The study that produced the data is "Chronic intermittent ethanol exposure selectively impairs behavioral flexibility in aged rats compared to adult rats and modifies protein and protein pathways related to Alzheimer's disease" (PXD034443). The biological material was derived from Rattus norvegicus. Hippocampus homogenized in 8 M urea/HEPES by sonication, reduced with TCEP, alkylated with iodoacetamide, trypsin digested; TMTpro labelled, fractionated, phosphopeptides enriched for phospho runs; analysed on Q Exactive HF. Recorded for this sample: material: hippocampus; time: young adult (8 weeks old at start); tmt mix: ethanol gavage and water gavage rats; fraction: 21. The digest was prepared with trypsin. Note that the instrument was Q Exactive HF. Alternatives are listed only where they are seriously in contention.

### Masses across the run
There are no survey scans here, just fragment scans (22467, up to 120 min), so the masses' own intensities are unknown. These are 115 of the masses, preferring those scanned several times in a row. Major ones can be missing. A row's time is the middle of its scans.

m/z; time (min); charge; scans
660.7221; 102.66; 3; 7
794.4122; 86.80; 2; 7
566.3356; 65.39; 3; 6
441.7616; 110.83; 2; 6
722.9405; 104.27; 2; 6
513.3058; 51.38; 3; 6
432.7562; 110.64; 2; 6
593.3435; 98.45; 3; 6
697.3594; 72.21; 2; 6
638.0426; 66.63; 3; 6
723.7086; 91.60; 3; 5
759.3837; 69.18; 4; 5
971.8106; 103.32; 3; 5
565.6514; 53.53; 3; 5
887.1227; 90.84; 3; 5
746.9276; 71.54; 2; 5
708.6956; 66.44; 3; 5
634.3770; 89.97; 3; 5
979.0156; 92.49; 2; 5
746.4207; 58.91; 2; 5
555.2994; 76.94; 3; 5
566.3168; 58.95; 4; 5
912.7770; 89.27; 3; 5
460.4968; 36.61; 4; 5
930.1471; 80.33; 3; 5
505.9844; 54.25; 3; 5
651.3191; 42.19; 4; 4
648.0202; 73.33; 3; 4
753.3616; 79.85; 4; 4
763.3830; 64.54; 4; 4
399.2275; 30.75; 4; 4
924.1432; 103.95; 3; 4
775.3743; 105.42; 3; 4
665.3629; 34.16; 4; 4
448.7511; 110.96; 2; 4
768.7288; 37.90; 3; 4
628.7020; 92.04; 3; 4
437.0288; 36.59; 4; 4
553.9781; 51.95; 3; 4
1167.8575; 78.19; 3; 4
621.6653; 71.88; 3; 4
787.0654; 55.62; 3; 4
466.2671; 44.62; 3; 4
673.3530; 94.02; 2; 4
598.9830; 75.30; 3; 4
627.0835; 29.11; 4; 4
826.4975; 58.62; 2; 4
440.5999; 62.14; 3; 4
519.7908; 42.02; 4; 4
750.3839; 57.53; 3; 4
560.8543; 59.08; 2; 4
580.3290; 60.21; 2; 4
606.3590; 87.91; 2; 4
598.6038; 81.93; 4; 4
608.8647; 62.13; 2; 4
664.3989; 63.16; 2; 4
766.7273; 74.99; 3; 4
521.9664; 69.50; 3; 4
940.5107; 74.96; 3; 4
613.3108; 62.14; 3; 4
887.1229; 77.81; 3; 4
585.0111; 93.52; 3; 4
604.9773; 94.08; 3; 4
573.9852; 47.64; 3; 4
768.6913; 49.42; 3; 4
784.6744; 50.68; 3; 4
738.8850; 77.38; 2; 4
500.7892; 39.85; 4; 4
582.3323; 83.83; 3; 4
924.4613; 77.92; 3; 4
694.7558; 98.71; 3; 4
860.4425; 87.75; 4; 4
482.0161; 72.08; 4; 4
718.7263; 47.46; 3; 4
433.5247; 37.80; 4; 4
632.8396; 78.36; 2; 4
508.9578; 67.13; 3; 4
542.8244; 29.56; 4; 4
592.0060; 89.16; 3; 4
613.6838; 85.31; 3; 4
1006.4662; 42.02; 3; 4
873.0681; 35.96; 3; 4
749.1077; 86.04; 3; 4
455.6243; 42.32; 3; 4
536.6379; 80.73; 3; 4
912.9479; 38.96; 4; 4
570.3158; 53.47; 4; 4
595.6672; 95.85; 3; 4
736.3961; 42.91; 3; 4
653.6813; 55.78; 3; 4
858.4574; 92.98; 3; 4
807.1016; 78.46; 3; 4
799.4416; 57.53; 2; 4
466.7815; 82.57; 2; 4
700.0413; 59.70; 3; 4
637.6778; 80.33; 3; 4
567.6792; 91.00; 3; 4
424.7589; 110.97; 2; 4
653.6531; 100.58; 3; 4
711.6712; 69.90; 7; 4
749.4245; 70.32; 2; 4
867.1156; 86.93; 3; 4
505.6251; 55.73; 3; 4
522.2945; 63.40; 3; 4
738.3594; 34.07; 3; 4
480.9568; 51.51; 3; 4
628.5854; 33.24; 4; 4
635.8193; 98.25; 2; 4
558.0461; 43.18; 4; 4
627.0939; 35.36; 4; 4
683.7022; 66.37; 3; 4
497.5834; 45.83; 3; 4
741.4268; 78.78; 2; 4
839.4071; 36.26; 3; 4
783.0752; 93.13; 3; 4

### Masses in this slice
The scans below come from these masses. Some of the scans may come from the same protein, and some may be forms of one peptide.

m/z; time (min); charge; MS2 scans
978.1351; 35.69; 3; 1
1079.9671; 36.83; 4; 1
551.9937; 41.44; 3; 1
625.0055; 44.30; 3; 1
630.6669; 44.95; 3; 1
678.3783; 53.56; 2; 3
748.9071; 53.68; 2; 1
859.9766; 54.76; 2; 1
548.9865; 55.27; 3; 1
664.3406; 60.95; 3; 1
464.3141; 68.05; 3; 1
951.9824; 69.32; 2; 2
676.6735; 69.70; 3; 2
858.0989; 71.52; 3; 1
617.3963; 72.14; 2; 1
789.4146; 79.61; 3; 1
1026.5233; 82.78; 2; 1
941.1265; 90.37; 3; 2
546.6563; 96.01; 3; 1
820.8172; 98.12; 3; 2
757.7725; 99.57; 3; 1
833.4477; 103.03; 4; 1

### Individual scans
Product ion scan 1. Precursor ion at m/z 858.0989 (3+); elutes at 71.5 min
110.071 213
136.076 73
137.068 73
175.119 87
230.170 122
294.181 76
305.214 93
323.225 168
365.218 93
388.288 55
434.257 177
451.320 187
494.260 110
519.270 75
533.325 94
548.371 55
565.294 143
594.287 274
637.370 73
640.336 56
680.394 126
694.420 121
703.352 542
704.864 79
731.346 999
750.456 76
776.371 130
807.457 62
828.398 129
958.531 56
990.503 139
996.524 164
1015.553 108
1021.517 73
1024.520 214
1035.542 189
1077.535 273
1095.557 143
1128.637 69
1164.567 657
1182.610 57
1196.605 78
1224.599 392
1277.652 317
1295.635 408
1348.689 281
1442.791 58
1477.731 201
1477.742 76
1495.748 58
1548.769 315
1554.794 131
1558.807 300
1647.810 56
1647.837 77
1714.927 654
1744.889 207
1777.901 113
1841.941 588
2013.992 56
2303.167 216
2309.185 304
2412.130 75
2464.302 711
Labelled peaks: 175.119 y1, 519.270 y4, 776.371 y6, 990.503 y8, 1077.535 y9, 1164.567 y10, 1277.652 y11, 1348.689 y12, 1477.731 y13, 1548.769 y14, 1647.837 y15, 1744.889 y16, 1841.941 y17, 434.257 b1, 594.287 b2, 731.346 b3, 828.398 b4, 1024.520 b6, 1095.557 b7, 1224.599 b8, 1295.635 b9, 704.864 b10 2+, 1495.748 b11, 1477.742 b11-H2O, 703.352 a3, 996.524 a6, 1196.605 a8, 294.181 int. PPV, 365.218 int. PPVA, 494.260 int. PPVAE, 565.294 int. PPVAEA, 110.071 imm. H, 305.214 intact tag
Candidate sequences:
  [+304.2071]-EC[+57.0215]HPPVAEALSSTLQEVNMR | 0.99

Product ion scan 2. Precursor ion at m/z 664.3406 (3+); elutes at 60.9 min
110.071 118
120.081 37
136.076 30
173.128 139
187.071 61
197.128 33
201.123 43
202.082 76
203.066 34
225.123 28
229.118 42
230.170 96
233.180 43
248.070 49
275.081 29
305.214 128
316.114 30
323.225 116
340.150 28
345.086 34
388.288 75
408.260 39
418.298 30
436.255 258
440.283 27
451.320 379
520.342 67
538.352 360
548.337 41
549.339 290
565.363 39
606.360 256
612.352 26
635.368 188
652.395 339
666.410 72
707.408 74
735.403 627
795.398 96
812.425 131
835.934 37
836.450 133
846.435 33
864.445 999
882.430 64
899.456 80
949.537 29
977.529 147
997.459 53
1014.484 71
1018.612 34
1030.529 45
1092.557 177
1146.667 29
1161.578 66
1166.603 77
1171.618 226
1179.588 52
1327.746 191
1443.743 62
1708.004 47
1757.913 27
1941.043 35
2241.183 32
Labelled peaks: 451.320 y1, 538.352 y2, 652.395 y3, 812.425 y4, 899.456 y5, 1014.484 y6, 436.255 b1, 549.339 b2, 606.360 b3, 735.403 b4, 864.445 b5, 977.529 b6, 1092.557 b7, 1179.588 b8, 520.342 y2-H2O, 635.368 y3-NH3, 795.398 y4-NH3, 882.430 y5-NH3, 997.459 y6-NH3, 846.435 b5-H2O, 1161.578 b8-H2O, 408.260 a1, 707.408 a4, 836.450 a5, 949.537 a6, 187.071 int. GE, 201.123 int. LD-CO, 202.082 int. NS, 203.066 int. DS, 229.118 int. LD, 248.070 int. SC[+57.0215], 275.081 int. C[+57.0215]N, 316.114 int. GEE, 305.214 intact tag
Candidate sequences:
  [+304.2071]-MLGEELDSC[+57.0215]NSK[+304.2071] | 0.99

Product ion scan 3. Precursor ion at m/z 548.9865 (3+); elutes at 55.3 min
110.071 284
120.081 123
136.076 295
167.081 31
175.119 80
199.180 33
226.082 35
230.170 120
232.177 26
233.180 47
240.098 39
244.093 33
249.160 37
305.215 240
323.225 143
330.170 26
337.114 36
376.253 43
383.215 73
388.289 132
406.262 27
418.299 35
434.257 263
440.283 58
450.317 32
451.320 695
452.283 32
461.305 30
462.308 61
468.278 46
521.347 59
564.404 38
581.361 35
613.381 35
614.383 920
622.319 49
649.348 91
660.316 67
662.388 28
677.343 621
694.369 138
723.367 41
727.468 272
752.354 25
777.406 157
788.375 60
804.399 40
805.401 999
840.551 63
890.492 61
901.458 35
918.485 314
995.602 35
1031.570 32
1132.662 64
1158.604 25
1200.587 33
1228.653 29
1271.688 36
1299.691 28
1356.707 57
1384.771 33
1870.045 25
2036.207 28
Labelled peaks: 451.320 y1, 614.383 y2, 727.468 y3, 840.551 y4, 434.257 b1, 677.343 b3, 805.401 b4, 918.485 b5, 1031.570 b6, 660.316 b3-NH3, 788.375 b4-NH3, 901.458 b5-NH3, 406.262 a1, 649.348 a3, 777.406 a4, 890.492 a5, 226.082 int. NE-H2O, 244.093 int. NE, 136.076 imm. Y, 305.215 intact tag
Candidate sequences:
  [+304.2071]-ENEQLLYK[+304.2071] | 0.99

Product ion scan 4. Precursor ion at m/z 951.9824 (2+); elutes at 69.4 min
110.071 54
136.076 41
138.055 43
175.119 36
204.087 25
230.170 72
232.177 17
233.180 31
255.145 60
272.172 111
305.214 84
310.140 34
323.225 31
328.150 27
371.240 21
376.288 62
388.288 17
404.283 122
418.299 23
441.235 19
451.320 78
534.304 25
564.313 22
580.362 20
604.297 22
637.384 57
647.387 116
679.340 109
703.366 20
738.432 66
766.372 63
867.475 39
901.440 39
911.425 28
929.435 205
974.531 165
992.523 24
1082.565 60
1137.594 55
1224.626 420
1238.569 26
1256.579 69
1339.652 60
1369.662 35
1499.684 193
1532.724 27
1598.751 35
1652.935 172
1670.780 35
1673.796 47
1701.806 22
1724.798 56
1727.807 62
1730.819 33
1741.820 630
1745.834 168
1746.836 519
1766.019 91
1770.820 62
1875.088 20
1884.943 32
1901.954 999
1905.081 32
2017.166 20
Labelled peaks: 175.119 y1, 272.172 y2, 371.240 y3, 534.304 y4, 647.387 y5, 974.531 y8, 1137.594 y9, 1224.626 y10, 1339.652 y11, 1499.684 y12, 404.283 b1, 564.313 b2, 679.340 b3, 766.372 b4, 929.435 b5, 1256.579 b8, 1369.662 b9, 1532.724 b10, 255.145 y2-NH3, 604.297 y10-NH3 2+, 911.425 b5-H2O, 1238.569 b8-H2O, 376.288 a1, 901.440 a5, 310.140 int. PTE-H2O, 328.150 int. PTE, 441.235 int. PTEL, 703.366 int. PTELYV, 136.076 imm. Y, 305.214 intact tag
Candidate sequences:
  [+304.2071]-VC[+57.0215]DSYPTELYVPR | 0.99

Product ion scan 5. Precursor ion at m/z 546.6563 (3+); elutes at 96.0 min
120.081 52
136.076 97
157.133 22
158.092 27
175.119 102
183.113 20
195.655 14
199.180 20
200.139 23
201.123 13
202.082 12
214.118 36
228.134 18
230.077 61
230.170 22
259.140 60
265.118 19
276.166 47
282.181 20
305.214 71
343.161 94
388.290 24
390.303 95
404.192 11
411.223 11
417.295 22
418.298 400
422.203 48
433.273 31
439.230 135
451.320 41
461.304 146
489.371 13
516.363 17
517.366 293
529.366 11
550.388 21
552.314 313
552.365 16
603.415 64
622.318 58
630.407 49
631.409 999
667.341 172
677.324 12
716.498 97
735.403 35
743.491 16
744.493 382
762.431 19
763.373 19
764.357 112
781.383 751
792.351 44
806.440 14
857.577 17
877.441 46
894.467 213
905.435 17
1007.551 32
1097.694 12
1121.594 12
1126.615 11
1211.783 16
Labelled peaks: 175.119 y1, 276.166 y2, 439.230 y3, 552.314 y4, 667.341 y5, 781.383 y6, 894.467 y7, 1007.551 y8, 1121.594 y9, 418.298 b1, 517.366 b2, 631.409 b3, 744.493 b4, 857.577 b5, 158.092 y1-NH3, 259.140 y2-NH3, 422.203 y3-NH3, 763.373 y6-H2O, 764.357 y6-NH3, 877.441 y7-NH3, 390.303 a1, 489.371 a2, 603.415 a3, 716.498 a4, 200.139 int. NL-CO, 202.082 int. ND-CO, 214.118 int. VN, 228.134 int. NL, 230.077 int. ND, 265.118 int. YT, 343.161 int. LND, 136.076 imm. Y, 305.214 intact tag
Candidate sequences:
  [+304.2071]-IVNLLNDLYTR | 0.99

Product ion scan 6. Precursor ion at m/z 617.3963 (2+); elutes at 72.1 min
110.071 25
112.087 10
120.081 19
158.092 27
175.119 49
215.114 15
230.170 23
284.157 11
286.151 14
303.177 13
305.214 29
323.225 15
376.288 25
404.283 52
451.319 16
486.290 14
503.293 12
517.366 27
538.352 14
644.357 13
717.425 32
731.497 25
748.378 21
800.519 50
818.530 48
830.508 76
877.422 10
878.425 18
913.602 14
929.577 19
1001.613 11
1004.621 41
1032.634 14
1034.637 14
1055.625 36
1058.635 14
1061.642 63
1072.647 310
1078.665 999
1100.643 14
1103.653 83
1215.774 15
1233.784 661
Labelled peaks: 175.119 y1, 303.177 y3, 503.293 y5, 717.425 y7, 830.508 y8, 404.283 b1, 517.366 b2, 731.497 b4, 818.530 b5, 158.092 y1-NH3, 215.114 y2-NH3, 286.151 y3-NH3, 800.519 b5-H2O, 913.602 b6-H2O, 376.288 a1, 1233.784 precursor, 112.087 imm. R-NH3, 305.214 intact tag
Candidate sequences:
  [+304.2071]-VITLSLAGR | 0.99

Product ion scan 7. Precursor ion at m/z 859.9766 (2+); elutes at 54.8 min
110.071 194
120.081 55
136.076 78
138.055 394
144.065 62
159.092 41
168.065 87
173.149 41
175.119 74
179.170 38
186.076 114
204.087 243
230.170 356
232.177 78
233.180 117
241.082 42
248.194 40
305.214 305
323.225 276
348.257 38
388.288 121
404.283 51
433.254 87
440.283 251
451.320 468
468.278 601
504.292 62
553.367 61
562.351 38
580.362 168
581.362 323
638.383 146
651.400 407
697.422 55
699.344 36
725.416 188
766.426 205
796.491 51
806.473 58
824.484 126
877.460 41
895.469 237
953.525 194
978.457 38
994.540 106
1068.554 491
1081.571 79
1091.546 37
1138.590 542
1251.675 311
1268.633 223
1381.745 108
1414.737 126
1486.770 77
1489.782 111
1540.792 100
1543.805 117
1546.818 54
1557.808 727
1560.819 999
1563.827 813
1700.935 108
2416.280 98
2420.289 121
Labelled peaks: 451.320 y1, 580.362 y2, 651.400 y3, 766.426 y4, 895.469 y5, 994.540 y6, 1081.571 y7, 1138.590 y8, 1251.675 y9, 468.278 b1, 581.362 b2, 638.383 b3, 725.416 b4, 824.484 b5, 953.525 b6, 1068.554 b7, 1268.633 b9, 562.351 y2-H2O, 877.460 y5-H2O, 806.473 b5-H2O, 440.283 a1, 553.367 a2, 697.422 a4, 796.491 a5, 136.076 imm. Y, 305.214 intact tag
Candidate sequences:
  [+304.2071]-YIGSVEDAEK[+304.2071] | 0.99

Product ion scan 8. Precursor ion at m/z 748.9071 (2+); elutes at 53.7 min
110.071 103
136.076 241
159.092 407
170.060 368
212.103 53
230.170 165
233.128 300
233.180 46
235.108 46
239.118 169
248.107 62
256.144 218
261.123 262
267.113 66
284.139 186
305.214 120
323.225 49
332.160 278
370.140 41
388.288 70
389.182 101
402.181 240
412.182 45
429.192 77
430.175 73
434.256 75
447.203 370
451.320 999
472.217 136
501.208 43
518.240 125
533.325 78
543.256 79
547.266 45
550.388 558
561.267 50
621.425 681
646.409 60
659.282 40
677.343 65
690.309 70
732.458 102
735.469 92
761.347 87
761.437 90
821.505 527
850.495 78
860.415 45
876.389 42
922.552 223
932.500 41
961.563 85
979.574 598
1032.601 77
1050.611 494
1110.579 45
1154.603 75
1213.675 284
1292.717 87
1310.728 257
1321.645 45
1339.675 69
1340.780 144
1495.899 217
Labelled peaks: 451.320 y1, 550.388 y2, 621.425 y3, 821.505 y5, 922.552 y6, 979.574 y7, 1050.611 y8, 1213.675 y9, 1310.728 y10, 284.139 b2, 447.203 b3, 518.240 b4, 876.389 b8, 732.458 y4-H2O, 961.563 y7-H2O, 1032.601 y8-H2O, 1292.717 y10-H2O, 429.192 b3-H2O, 256.144 a2, 233.128 int. PY-CO, 235.108 int. YA, 261.123 int. PY, 332.160 int. PYA, 389.182 int. PYAG, 561.267 int. PYAGTA, 136.076 imm. Y, 159.092 imm. W, 305.214 intact tag
Candidate sequences:
  WPYAGTAEAVK[+304.2071] | 0.99

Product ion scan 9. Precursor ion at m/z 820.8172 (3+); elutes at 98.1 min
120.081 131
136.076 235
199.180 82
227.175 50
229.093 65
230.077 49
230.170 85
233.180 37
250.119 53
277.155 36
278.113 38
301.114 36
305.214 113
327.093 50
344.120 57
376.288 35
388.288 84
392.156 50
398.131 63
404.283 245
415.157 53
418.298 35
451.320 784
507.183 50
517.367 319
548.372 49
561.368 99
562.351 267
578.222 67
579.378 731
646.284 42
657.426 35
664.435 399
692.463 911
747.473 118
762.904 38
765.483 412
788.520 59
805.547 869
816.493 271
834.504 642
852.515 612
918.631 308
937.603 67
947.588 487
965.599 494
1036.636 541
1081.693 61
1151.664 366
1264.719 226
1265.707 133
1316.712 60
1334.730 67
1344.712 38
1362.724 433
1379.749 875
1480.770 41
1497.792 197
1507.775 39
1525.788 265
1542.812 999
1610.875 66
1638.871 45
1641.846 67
Labelled peaks: 451.320 y1, 579.378 y2, 692.463 y3, 805.547 y4, 918.631 y5, 1081.693 y6, 404.283 b1, 517.367 b2, 664.435 b3, 765.483 b4, 852.515 b5, 965.599 b6, 1036.636 b7, 1151.664 b8, 1265.707 b9, 1379.749 b10, 1542.812 b11, 561.368 y2-H2O, 562.351 y2-NH3, 788.520 y4-NH3, 747.473 b4-H2O, 834.504 b5-H2O, 947.588 b6-H2O, 1362.724 b10-NH3, 1525.788 b11-NH3, 1638.871 b12-NH3, 376.288 a1, 937.603 a6, 199.180 int. II-CO, 227.175 int. II, 229.093 int. NN, 230.077 int. DN, 250.119 int. NY-CO, 277.155 int. YI, 278.113 int. NY, 301.114 int. ADN, 344.120 int. DNN, 392.156 int. NNY, 415.157 int. ADNN, 507.183 int. DNNY, 120.081 imm. F, 136.076 imm. Y, 305.214 intact tag
Candidate sequences:
  [+304.2071]-VLFTSLADNNYIILQK[+304.2071] | 0.99

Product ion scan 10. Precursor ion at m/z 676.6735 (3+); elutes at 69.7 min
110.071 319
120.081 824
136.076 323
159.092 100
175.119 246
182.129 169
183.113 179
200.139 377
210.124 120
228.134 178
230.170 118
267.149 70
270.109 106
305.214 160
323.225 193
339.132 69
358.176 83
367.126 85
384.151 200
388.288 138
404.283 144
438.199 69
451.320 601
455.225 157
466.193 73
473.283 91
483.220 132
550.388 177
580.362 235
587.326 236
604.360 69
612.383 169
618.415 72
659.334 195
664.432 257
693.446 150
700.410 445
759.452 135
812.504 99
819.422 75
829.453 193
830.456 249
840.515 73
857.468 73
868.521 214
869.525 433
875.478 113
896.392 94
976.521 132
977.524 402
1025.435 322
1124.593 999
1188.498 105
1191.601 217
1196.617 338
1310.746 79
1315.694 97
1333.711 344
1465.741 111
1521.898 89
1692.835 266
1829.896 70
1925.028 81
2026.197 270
Labelled peaks: 451.320 y1, 580.362 y2, 693.446 y3, 840.515 y4, 404.283 b1, 896.392 b5, 1025.435 b6, 1188.498 b7, 120.081 imm. F, 136.076 imm. Y, 305.214 intact tag
Candidate sequences:
  [+304.2071]-VC[+57.0215]GC[+57.0215]DEYFLEK[+304.2071] | 0.99

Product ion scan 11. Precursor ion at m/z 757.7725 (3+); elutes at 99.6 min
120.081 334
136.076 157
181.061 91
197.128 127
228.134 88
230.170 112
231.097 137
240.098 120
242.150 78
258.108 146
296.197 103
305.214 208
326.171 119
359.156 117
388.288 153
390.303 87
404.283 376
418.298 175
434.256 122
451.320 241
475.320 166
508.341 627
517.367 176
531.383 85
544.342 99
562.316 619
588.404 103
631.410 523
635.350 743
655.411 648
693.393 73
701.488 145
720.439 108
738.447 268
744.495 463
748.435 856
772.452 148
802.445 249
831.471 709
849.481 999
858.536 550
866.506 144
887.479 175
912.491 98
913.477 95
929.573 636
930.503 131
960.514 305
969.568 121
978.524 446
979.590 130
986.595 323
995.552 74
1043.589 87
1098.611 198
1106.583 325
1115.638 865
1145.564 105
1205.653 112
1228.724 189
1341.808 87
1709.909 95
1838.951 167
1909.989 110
Labelled peaks: 451.320 y1, 508.341 y2, 655.411 y3, 802.445 y4, 930.503 y5, 1043.589 y6, 404.283 b1, 517.367 b2, 631.410 b3, 744.495 b4, 858.536 b5, 929.573 b6, 986.595 b7, 1115.638 b8, 1228.724 b9, 1341.808 b10, 738.447 y4-CH4SO, 866.506 y5-CH4SO, 913.477 y5-NH3, 979.590 y6-CH4SO, 969.568 b7-NH3, 1098.611 b8-NH3, 228.134 int. LN, 240.098 int. AGE-H2O, 242.150 int. LQ, 258.108 int. AGE, 120.081 imm. F, 305.214 intact tag
Candidate sequences:
  [+304.2071]-VLNLNAGEILQM[+15.9949]FGK[+304.2071] | 0.99

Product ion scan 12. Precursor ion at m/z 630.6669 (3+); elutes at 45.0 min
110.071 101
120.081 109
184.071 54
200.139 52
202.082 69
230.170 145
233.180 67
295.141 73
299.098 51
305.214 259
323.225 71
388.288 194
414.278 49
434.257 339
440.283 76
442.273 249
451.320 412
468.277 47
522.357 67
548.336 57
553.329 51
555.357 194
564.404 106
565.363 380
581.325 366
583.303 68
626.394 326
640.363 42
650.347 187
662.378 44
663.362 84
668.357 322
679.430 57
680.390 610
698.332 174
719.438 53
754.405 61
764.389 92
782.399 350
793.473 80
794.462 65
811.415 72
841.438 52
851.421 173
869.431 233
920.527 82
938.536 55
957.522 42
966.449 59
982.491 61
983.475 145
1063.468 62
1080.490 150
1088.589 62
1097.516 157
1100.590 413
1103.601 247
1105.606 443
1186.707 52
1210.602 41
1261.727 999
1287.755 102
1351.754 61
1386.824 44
Labelled peaks: 451.320 y1, 565.363 y2, 680.390 y3, 793.473 y4, 434.257 b1, 581.325 b2, 668.357 b3, 782.399 b4, 869.431 b5, 983.475 b6, 1097.516 b7, 1210.602 b8, 548.336 y2-NH3, 662.378 y3-H2O, 663.362 y3-NH3, 650.347 b3-H2O, 764.389 b4-H2O, 851.421 b5-H2O, 966.449 b6-NH3, 1080.490 b7-NH3, 553.329 a2, 640.363 a3, 754.405 a4, 841.438 a5, 184.071 int. SN-H2O, 202.082 int. SN, 120.081 imm. F, 305.214 intact tag
Candidate sequences:
  [+304.2071]-EFSNSNNLDNK[+304.2071] | 0.99

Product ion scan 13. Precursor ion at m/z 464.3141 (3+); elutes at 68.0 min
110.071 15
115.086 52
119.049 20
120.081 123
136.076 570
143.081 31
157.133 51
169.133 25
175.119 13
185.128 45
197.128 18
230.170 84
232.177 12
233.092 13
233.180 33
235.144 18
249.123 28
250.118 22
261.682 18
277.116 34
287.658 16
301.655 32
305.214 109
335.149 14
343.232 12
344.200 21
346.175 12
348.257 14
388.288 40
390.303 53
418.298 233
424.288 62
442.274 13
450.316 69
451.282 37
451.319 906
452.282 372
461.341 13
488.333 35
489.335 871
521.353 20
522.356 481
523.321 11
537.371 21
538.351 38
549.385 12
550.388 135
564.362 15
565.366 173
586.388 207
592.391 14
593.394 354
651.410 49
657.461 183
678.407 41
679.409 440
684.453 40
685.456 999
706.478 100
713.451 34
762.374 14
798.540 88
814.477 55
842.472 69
Labelled peaks: 451.319 y1, 522.356 y2, 261.682 y2 2+, 593.394 y3, 706.478 y4, 418.298 b1, 489.335 b2, 586.388 b3, 685.456 b4, 798.540 b5, 390.303 a1, 461.341 a2, 657.461 a4, 115.086 int. AA-CO, 143.081 int. AA, 157.133 int. LA-CO, 169.133 int. PV-CO, 185.128 int. LA, 197.128 int. PV, 305.214 intact tag
Candidate sequences:
  [+304.2071]-IAPVLAAK[+304.2071] | 0.99

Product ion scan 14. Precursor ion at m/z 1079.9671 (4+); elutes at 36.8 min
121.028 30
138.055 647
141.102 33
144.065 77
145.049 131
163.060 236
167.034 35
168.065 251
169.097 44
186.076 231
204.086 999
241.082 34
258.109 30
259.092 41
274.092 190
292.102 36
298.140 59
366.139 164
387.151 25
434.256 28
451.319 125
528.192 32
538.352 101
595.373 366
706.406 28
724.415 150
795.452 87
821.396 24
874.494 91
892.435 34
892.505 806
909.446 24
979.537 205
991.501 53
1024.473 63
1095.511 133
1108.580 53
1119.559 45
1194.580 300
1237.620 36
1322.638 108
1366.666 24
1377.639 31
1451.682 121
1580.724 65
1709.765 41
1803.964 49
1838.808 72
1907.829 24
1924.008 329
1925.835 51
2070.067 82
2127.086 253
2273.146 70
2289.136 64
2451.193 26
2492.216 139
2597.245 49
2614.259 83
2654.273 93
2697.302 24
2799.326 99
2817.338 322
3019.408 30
Labelled peaks: 451.319 y1, 538.352 y2, 595.373 y3, 724.415 y4, 795.452 y5, 892.505 y6, 979.537 y7, 1108.580 y8, 1237.620 y9, 1366.666 y10, 434.256 b1, 821.396 b5, 892.435 b6, 991.501 b7, 1119.559 b8, 1377.639 b10, 706.406 y4-H2O, 874.494 y6-H2O, 138.055 HexNAc fragment oxonium, 144.065 HexNAc fragment oxonium, 168.065 HexNAc-2H2O oxonium, 186.076 HexNAc-H2O oxonium, 204.086 HexNAc oxonium, 366.139 HexHexNAc oxonium, 528.192 Hex2HexNAc oxonium, 2614.259 Y0, 2817.338 Y1, 141.102 int. PA-CO, 169.097 int. PA, 241.082 int. EE-H2O, 258.109 int. QE, 259.092 int. EE, 298.140 int. PAE, 387.151 int. QEE
Candidate sequences:
  [+304.2071]-ENGTDAVQEEEESPAEGSK[+304.2071] carrying about 1703 Da of N-glycan of unsettled composition | 0.90

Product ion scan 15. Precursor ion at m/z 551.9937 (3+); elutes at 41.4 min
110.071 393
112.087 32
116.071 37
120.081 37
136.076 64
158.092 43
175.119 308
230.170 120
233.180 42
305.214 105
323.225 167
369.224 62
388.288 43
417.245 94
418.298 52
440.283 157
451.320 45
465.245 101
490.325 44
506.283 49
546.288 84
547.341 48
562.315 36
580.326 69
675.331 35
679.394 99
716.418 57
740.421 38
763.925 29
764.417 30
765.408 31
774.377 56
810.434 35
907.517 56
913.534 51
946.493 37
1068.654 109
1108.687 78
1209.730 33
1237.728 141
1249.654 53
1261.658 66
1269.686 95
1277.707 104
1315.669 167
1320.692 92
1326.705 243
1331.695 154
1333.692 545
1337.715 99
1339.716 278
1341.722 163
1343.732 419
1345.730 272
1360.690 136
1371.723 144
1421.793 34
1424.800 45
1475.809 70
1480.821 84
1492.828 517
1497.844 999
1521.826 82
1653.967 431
Labelled peaks: 175.119 y1, 417.245 y3, 546.288 y4, 675.331 y5, 418.298 b1, 547.341 b2, 490.325 b3 2+, 1108.687 b4, 1237.728 b5, 158.092 y1-NH3, 1209.730 a5, 1653.967 precursor, 112.087 imm. R-NH3, 305.214 intact tag
Candidate sequences:
  [+304.2071]-LEK[+304.2071]EELER | 0.90

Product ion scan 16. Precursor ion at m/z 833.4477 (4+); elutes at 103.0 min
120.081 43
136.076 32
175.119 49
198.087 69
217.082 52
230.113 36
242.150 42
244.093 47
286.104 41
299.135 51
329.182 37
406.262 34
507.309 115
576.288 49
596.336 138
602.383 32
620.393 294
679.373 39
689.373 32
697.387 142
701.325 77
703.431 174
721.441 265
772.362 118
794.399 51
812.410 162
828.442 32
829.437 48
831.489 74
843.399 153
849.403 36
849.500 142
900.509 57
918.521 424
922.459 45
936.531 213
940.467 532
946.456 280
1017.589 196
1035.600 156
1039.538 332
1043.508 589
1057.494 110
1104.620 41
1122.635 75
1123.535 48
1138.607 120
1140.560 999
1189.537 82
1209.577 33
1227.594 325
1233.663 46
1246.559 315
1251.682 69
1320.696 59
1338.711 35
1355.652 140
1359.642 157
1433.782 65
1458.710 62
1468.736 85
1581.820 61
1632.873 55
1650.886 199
Labelled peaks: 175.119 y1, 576.288 y4, 689.373 y5, 849.403 y6, 946.456 y7, 1043.508 y8, 1140.560 y9, 1227.594 y10, 1355.652 y11, 1468.736 y12, 1581.820 y13, 406.262 b1, 507.309 b2, 620.393 b3, 721.441 b4, 849.500 b5, 936.531 b6, 1035.600 b7, 1122.635 b8, 1251.682 b9, 1338.711 b10, 1650.886 b13, 1123.535 y9-NH3, 1209.577 y10-H2O, 602.383 b3-H2O, 703.431 b4-H2O, 831.489 b5-H2O, 918.521 b6-H2O, 1017.589 b7-H2O, 1104.620 b8-H2O, 1233.663 b9-H2O, 1320.696 b10-H2O, 1433.782 b11-H2O, 1632.873 b13-H2O, 217.082 int. SE, 230.113 int. TQ, 242.150 int. LQ, 329.182 int. SLQ
Candidate sequences:
  [+304.2071]-TTLTQSVSESLQAVLLQSPPPC[+57.0215]ISQWR | 0.99
Likely also present: [+304.2071]-AGYTDQVVIGMDVAASEFYR (3+, m/z 832.75): 596.336 b3, 697.387 b4, 701.325 y5, 772.362 y6, 812.410 b5, 843.399 y7, 940.467 b6, 1039.538 b7, 1057.494 y9, 1138.607 b8

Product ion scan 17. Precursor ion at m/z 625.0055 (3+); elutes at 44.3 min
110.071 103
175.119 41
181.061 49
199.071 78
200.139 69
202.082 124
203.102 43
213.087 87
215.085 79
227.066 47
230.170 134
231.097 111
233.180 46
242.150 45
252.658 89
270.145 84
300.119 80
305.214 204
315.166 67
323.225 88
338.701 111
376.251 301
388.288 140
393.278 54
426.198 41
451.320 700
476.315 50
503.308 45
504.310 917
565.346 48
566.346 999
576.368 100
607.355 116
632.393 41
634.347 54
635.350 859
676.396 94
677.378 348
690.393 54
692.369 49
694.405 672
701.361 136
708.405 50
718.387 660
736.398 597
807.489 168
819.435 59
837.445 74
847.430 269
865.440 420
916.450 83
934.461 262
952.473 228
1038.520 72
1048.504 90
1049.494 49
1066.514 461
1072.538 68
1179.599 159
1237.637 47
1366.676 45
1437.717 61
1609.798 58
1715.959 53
Labelled peaks: 451.320 y1, 566.346 y2, 694.405 y3, 807.489 y4, 376.251 b1, 504.310 b2, 635.350 b3, 736.398 b4, 865.440 b5, 952.473 b6, 1066.514 b7, 1179.599 b8, 676.396 y3-H2O, 677.378 y3-NH3, 338.701 y3-H2O 2+, 718.387 b4-H2O, 847.430 b5-H2O, 934.461 b6-H2O, 1048.504 b7-H2O, 1049.494 b7-NH3, 476.315 a2, 607.355 a3, 708.405 a4, 837.445 a5, 1038.520 a7, 202.082 int. SN, 203.102 int. TE-CO, 213.087 int. TE-H2O, 231.097 int. TE, 242.150 int. LQ, 315.166 int. SNL, 305.214 intact tag
Candidate sequences:
  [+304.2071]-AQMTESNLQDK[+304.2071] | 0.99

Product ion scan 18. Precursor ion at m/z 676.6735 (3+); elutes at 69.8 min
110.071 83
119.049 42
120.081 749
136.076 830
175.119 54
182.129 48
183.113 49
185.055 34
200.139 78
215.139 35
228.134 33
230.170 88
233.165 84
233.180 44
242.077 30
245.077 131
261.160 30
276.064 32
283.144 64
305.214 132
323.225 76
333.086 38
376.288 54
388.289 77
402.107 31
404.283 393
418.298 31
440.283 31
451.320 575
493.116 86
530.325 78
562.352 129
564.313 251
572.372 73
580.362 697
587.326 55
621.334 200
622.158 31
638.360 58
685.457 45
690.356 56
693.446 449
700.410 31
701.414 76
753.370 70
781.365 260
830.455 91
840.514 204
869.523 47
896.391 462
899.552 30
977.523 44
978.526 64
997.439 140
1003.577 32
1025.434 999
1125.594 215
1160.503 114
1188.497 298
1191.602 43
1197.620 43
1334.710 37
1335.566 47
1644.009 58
The same precursor as scan 10 and at about the same time. Shared peaks include that scan's b1, b5, b6, b7, y1, y2, y3 and y4.
Labelled peaks: 451.320 y1, 580.362 y2, 693.446 y3, 840.514 y4, 1003.577 y5, 404.283 b1, 564.313 b2, 621.334 b3, 781.365 b4, 896.391 b5, 1025.434 b6, 1188.497 b7, 1335.566 b8, 562.352 y2-H2O, 376.288 a1, 753.370 a4, 997.439 a6, 1160.503 a7, 233.165 int. FL-CO, 245.077 int. DE, 261.160 int. FL, 276.064 int. C[+57.0215]D, 333.086 int. GC[+57.0215]D, 493.116 int. C[+57.0215]GC[+57.0215]D, 120.081 imm. F, 136.076 imm. Y, 305.214 intact tag
Candidate sequences:
  [+304.2071]-VC[+57.0215]GC[+57.0215]DEYFLEK[+304.2071] | 0.99

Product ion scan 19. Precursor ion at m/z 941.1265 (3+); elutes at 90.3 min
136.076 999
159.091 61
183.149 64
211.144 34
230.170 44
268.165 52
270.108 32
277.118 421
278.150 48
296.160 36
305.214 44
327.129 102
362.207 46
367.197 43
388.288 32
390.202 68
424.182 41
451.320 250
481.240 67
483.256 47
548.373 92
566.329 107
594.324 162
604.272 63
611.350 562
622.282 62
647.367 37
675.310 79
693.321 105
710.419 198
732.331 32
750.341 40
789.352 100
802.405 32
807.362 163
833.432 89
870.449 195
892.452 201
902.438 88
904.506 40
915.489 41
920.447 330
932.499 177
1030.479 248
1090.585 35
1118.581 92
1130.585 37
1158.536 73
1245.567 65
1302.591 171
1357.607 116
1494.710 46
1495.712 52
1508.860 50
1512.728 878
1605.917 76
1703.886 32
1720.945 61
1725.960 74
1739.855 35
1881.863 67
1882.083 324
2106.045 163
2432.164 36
Labelled peaks: 451.320 y1, 611.350 y2, 710.419 y3, 870.449 y4, 1030.479 y5, 1158.536 y6, 1245.567 y7, 1302.591 y8, 1512.728 y10, 1739.855 y13, 2106.045 y17, 2432.164 y21, 277.118 b2, 390.202 b3, 594.324 y2-NH3, 1494.710 y10-H2O, 1495.712 y10-NH3, 362.207 a3, 183.149 int. IP-CO, 211.144 int. IP, 268.165 int. GIP, 270.108 int. PDG, 278.150 int. PPT-H2O, 296.160 int. PPT, 327.129 int. PDGG, 367.197 int. PPTA, 424.182 int. PDGGP, 481.240 int. PPTAGG, 483.256 int. PLGSQ, 136.076 imm. Y, 305.214 intact tag
Candidate sequences:
  [+42.0106]-AYIPDGGPPTAGGIPLGSQC[+57.0215]C[+57.0215]VC[+57.0215]K[+304.2071] | 0.99

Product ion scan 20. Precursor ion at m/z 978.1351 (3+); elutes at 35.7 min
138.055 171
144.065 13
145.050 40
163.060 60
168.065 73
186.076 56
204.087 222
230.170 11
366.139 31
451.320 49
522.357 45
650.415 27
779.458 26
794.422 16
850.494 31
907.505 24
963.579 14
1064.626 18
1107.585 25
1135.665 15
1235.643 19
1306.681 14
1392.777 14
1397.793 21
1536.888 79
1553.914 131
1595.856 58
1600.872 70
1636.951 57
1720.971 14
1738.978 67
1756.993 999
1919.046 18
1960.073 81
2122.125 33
Labelled peaks: 451.320 y1, 522.357 y2, 650.415 y3, 779.458 y4, 850.494 y5, 963.579 y6, 1064.626 y7, 1135.665 y8, 138.055 HexNAc fragment oxonium, 144.065 HexNAc fragment oxonium, 168.065 HexNAc-2H2O oxonium, 186.076 HexNAc-H2O oxonium, 204.087 HexNAc oxonium, 366.139 HexHexNAc oxonium, 1553.914 Y0, 1756.993 Y1, 1960.073 Y2, 2122.125 Y3
Candidate sequences:
  [+304.2071]-N[+1378.4757]ATLAEQAK[+304.2071] | 0.90

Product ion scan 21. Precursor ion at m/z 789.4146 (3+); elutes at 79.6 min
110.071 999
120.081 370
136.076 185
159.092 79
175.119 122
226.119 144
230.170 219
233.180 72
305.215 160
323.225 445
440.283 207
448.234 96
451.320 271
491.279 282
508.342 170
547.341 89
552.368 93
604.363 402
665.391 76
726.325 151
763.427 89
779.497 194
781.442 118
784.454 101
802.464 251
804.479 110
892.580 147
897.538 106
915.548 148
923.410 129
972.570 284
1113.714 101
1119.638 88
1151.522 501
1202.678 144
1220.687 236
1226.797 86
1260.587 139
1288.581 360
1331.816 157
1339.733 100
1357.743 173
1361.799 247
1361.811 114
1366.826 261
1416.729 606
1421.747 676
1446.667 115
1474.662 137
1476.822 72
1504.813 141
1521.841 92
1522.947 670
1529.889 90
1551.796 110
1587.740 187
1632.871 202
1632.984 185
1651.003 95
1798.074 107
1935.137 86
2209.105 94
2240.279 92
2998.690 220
Labelled peaks: 451.320 y1, 552.368 y2, 779.497 y4, 892.580 y5, 923.410 b5, 1151.522 b7, 1288.581 b8, 1474.662 b9, 1587.740 b10, 1260.587 a8, 1446.667 a9, 110.071 imm. H, 159.092 imm. W, 305.215 intact tag
Candidate sequences:
  [+304.2071]-C[+57.0215]EAEELDHWLLNTK[+304.2071] | 0.99

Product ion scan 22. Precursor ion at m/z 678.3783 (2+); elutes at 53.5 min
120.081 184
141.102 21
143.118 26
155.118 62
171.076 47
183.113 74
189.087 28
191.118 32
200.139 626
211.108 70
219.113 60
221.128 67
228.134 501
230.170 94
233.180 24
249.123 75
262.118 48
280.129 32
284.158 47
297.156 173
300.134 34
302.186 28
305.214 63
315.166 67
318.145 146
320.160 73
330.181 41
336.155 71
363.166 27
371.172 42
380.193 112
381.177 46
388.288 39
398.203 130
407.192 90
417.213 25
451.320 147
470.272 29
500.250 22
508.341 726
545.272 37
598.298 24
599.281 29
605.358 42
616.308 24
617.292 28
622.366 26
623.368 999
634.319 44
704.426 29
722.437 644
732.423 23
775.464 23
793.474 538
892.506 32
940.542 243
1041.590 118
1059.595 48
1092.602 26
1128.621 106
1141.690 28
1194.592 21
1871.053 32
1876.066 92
Labelled peaks: 451.320 y1, 508.341 y2, 623.368 y3, 722.437 y4, 793.474 y5, 940.542 y6, 1041.590 y7, 1128.621 y8, 228.134 b2, 315.166 b3, 634.319 b6, 605.358 y3-H2O, 704.426 y4-H2O, 775.464 y5-H2O, 211.108 b2-NH3, 297.156 b3-H2O, 398.203 b4-H2O, 545.272 b5-H2O, 616.308 b6-H2O, 617.292 b6-NH3, 200.139 a2, 171.076 int. ST-H2O, 189.087 int. ST, 191.118 int. FA-CO, 219.113 int. FA, 221.128 int. TF-CO, 249.123 int. TF, 318.145 int. STF-H2O, 320.160 int. TFA, 336.155 int. STF, 407.192 int. STFA, 120.081 imm. F, 305.214 intact tag
Candidate sequences:
  NLSTFAVDGK[+304.2071] | 0.99

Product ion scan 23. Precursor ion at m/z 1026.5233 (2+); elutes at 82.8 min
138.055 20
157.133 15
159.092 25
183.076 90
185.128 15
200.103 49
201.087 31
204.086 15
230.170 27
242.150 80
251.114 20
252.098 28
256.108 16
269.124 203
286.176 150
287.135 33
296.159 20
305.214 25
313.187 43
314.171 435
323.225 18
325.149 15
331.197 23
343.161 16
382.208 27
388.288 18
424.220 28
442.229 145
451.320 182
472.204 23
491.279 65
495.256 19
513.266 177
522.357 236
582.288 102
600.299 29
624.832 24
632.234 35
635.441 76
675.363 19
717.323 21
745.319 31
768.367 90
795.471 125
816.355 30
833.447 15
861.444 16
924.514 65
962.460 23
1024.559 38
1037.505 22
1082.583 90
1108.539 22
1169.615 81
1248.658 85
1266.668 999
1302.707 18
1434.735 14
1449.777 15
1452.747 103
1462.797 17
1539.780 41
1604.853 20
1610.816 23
Labelled peaks: 451.320 y1, 522.357 y2, 635.441 y3, 795.471 y4, 924.514 y5, 1082.583 y7, 1169.615 y8, 1266.668 y9, 1452.747 y10, 1539.780 y11, 1610.816 y12, 201.087 b2, 314.171 b3, 442.229 b4, 513.266 b5, 600.299 b6, 1248.658 y9-H2O, 624.832 y9-H2O 2+, 1434.735 y10-H2O, 183.076 b2-H2O, 296.159 b3-H2O, 424.220 b4-H2O, 495.256 b5-H2O, 582.288 b6-H2O, 768.367 b7-H2O, 286.176 a3, 157.133 int. AI-CO, 185.128 int. AI, 200.103 int. QA, 242.150 int. IQ, 269.124 int. QAS-H2O, 287.135 int. QAS, 313.187 int. AIQ, 343.161 int. PSGT, 472.204 int. PSGTE, 632.234 int. PSGTEC[+57.0215], 159.092 imm. W, 305.214 intact tag
Candidate sequences:
  [+42.0106]-SAIQASWPSGTEC[+57.0215]IAK[+304.2071] | 0.99

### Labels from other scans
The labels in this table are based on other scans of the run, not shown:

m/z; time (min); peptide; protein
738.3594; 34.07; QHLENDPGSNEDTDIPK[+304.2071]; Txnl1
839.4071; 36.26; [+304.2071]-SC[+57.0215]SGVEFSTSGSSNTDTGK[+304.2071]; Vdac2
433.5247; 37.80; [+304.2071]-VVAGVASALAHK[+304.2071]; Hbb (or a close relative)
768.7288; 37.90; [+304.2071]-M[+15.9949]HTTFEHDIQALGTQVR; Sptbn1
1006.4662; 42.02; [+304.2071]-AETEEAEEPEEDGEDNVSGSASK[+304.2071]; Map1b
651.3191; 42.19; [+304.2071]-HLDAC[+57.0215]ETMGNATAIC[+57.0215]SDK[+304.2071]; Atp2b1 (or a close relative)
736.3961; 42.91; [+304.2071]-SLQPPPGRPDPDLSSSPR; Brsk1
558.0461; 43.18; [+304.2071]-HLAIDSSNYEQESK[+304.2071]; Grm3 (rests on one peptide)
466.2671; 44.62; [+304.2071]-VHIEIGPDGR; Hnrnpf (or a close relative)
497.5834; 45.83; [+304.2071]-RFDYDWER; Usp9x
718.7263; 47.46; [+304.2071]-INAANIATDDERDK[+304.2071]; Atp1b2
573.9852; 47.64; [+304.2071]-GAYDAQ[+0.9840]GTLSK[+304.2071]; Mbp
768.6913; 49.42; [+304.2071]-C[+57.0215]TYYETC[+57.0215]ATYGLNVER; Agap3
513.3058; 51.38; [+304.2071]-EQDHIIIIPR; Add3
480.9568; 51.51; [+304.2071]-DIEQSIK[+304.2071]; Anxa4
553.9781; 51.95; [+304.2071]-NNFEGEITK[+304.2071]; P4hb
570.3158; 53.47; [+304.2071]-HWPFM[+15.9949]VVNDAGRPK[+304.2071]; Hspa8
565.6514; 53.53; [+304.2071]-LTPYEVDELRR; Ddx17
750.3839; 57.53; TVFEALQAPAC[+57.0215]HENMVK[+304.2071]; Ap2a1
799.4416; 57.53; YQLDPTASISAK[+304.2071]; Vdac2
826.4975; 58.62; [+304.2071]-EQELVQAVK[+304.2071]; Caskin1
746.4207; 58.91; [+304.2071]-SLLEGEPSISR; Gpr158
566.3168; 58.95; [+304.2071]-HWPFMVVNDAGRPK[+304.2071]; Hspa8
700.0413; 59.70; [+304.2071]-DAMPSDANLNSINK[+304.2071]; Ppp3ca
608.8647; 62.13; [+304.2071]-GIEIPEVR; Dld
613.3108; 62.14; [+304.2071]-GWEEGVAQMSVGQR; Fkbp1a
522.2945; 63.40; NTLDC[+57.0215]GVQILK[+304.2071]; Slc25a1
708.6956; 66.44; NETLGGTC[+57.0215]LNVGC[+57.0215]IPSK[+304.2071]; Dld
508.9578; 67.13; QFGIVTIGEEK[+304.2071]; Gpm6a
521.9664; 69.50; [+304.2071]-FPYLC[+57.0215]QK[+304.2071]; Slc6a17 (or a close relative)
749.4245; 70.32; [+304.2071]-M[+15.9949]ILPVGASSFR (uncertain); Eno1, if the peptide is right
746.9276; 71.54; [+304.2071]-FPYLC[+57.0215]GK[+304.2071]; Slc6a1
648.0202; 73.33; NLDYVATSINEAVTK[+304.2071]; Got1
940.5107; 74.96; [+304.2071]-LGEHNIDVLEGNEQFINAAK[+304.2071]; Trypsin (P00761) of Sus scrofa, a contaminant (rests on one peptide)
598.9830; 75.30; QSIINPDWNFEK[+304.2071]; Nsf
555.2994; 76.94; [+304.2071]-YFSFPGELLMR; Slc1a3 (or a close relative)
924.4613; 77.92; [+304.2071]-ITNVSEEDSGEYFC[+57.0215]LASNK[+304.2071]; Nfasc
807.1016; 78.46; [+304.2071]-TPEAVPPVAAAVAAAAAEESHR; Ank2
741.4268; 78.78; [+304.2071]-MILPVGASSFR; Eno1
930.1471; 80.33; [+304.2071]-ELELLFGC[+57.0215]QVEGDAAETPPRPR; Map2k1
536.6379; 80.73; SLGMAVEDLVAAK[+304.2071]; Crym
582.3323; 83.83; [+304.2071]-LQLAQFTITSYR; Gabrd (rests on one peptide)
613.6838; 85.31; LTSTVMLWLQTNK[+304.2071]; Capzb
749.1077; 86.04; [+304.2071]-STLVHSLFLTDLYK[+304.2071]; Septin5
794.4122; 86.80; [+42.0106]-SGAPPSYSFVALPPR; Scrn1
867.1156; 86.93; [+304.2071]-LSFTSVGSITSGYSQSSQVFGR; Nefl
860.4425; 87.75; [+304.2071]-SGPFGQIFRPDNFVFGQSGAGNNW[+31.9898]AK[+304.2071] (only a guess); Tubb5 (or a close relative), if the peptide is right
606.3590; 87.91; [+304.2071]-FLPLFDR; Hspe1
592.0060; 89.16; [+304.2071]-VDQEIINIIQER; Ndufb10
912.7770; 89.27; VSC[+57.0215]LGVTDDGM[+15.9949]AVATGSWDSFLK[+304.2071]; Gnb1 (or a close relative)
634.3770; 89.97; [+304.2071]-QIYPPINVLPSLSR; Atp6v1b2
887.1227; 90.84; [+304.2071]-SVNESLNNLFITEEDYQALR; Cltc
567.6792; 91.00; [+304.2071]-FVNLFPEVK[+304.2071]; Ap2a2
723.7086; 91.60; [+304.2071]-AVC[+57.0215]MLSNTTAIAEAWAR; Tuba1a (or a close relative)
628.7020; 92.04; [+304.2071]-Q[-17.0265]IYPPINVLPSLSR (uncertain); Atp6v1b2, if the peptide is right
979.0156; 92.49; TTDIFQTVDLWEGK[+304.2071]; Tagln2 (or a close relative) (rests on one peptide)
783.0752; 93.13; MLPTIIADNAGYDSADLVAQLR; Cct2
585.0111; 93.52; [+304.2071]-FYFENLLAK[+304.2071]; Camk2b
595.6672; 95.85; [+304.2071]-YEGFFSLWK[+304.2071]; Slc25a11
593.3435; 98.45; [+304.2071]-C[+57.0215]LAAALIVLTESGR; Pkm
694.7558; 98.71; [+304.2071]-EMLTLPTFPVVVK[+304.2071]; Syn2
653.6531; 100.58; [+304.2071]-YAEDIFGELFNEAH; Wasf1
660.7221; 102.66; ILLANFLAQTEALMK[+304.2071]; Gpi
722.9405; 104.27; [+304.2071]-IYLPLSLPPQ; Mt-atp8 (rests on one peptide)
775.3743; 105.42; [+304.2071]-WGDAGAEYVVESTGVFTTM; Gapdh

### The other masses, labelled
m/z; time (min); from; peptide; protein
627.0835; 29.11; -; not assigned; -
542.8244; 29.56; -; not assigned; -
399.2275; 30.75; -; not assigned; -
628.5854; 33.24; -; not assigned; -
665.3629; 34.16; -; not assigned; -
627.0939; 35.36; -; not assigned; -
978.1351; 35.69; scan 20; [+304.2071]-N[+1378.4757]ATLAEQAK[+304.2071]; Hyou1
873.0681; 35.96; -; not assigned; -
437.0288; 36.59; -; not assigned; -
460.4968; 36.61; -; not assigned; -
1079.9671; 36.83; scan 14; [+304.2071]-ENGTDAVQEEEESPAEGSK[+304.2071] with an N-glycan of about 1703 Da, composition not settled; Hyou1
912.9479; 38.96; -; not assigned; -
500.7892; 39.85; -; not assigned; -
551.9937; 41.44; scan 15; [+304.2071]-LEK[+304.2071]EELER; Tab3
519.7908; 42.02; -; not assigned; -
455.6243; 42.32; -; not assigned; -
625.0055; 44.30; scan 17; [+304.2071]-AQMTESNLQDK[+304.2071]; Syne1
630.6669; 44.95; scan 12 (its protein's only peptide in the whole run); [+304.2071]-EFSNSNNLDNK[+304.2071]; Zeb2 (rests on one peptide)
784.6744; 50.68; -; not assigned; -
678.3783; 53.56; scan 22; NLSTFAVDGK[+304.2071]; ES1 protein homolog, mitochondrial (P56571)
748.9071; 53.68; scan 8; WPYAGTAEAVK[+304.2071]; ES1 protein homolog, mitochondrial (P56571)
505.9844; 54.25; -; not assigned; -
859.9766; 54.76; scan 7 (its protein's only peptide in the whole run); [+304.2071]-YIGSVEDAEK[+304.2071]; Cdc40 (rests on one peptide)
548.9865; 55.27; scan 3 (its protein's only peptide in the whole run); [+304.2071]-ENEQLLYK[+304.2071]; Tbc1d5 (rests on one peptide)
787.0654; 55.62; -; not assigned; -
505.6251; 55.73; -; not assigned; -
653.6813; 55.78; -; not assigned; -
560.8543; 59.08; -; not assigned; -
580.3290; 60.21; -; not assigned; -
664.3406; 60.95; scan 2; [+304.2071]-MLGEELDSC[+57.0215]NSK[+304.2071]; Syne1
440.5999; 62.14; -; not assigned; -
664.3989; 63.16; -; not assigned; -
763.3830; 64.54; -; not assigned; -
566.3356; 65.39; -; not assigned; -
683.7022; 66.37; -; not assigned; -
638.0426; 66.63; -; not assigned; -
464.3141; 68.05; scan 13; [+304.2071]-IAPVLAAK[+304.2071]; ES1 protein homolog, mitochondrial (P56571)
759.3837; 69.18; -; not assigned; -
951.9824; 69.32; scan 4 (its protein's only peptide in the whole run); [+304.2071]-VC[+57.0215]DSYPTELYVPR; Mtmr7 (rests on one peptide)
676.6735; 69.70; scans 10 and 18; [+304.2071]-VC[+57.0215]GC[+57.0215]DEYFLEK[+304.2071]; Pik3ca
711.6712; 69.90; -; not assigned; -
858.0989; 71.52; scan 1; [+304.2071]-EC[+57.0215]HPPVAEALSSTLQEVNMR; Syne1
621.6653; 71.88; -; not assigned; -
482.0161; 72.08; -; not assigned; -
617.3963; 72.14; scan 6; [+304.2071]-VITLSLAGR; Cpne2
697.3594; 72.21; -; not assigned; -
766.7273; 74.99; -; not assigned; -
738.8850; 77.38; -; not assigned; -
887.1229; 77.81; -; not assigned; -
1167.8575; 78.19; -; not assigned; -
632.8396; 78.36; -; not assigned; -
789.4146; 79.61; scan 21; [+304.2071]-C[+57.0215]EAEELDHWLLNTK[+304.2071]; Syne1
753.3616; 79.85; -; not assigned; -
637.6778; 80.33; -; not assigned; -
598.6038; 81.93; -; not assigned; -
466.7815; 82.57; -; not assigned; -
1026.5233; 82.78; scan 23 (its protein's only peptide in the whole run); [+42.0106]-SAIQASWPSGTEC[+57.0215]IAK[+304.2071]; Csk (rests on one peptide)
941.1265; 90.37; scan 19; [+42.0106]-AYIPDGGPPTAGGIPLGSQC[+57.0215]C[+57.0215]VC[+57.0215]K[+304.2071]; Cpne2
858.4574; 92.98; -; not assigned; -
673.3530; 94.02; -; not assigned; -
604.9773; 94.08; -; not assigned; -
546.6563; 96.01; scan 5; [+304.2071]-IVNLLNDLYTR; Gucy1b1
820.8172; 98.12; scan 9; [+304.2071]-VLFTSLADNNYIILQK[+304.2071]; Syne1
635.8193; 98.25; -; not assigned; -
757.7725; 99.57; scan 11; [+304.2071]-VLNLNAGEILQM[+15.9949]FGK[+304.2071]; Gucy1b1
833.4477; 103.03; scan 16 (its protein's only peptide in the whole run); [+304.2071]-TTLTQSVSESLQAVLLQSPPPC[+57.0215]ISQWR; Cmpk2 (rests on one peptide)
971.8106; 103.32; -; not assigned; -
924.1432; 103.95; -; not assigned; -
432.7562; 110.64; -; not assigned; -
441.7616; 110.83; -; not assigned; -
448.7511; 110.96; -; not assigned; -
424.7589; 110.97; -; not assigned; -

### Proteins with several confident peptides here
- Scans 1, 2, 9, 17 and 21: 5 peptides of Spectrin repeat containing nuclear envelope protein 1 (Syne1, A0ABK0LEP2). These scans cover residues 327-337, 5452-5463, 6093-6106, 6498-6513 and 7203-7222 of its 8820 residues.
- Scans 5 and 11: 2 peptides of Guanylate cyclase soluble subunit beta-1 (Gucy1b1, P20595). These scans cover residues 58-72 and 446-456 of its 619 residues.
- Scans 6 and 19: 2 peptides of Copine-2 (Cpne2, F1M1L9). These scans cover residues 2-25 and 156-164 of its 548 residues.
- Scans 8, 13 and 22: 3 peptides of ES1 protein homolog, mitochondrial (P56571). These scans cover residues 140-149, 176-183 and 202-212 of its 266 residues.
- Scans 14 and 20: 2 peptides of Hypoxia up-regulated protein 1 (Hyou1, Q63617). These scans cover residues 595-613 and 869-877 of its 999 residues.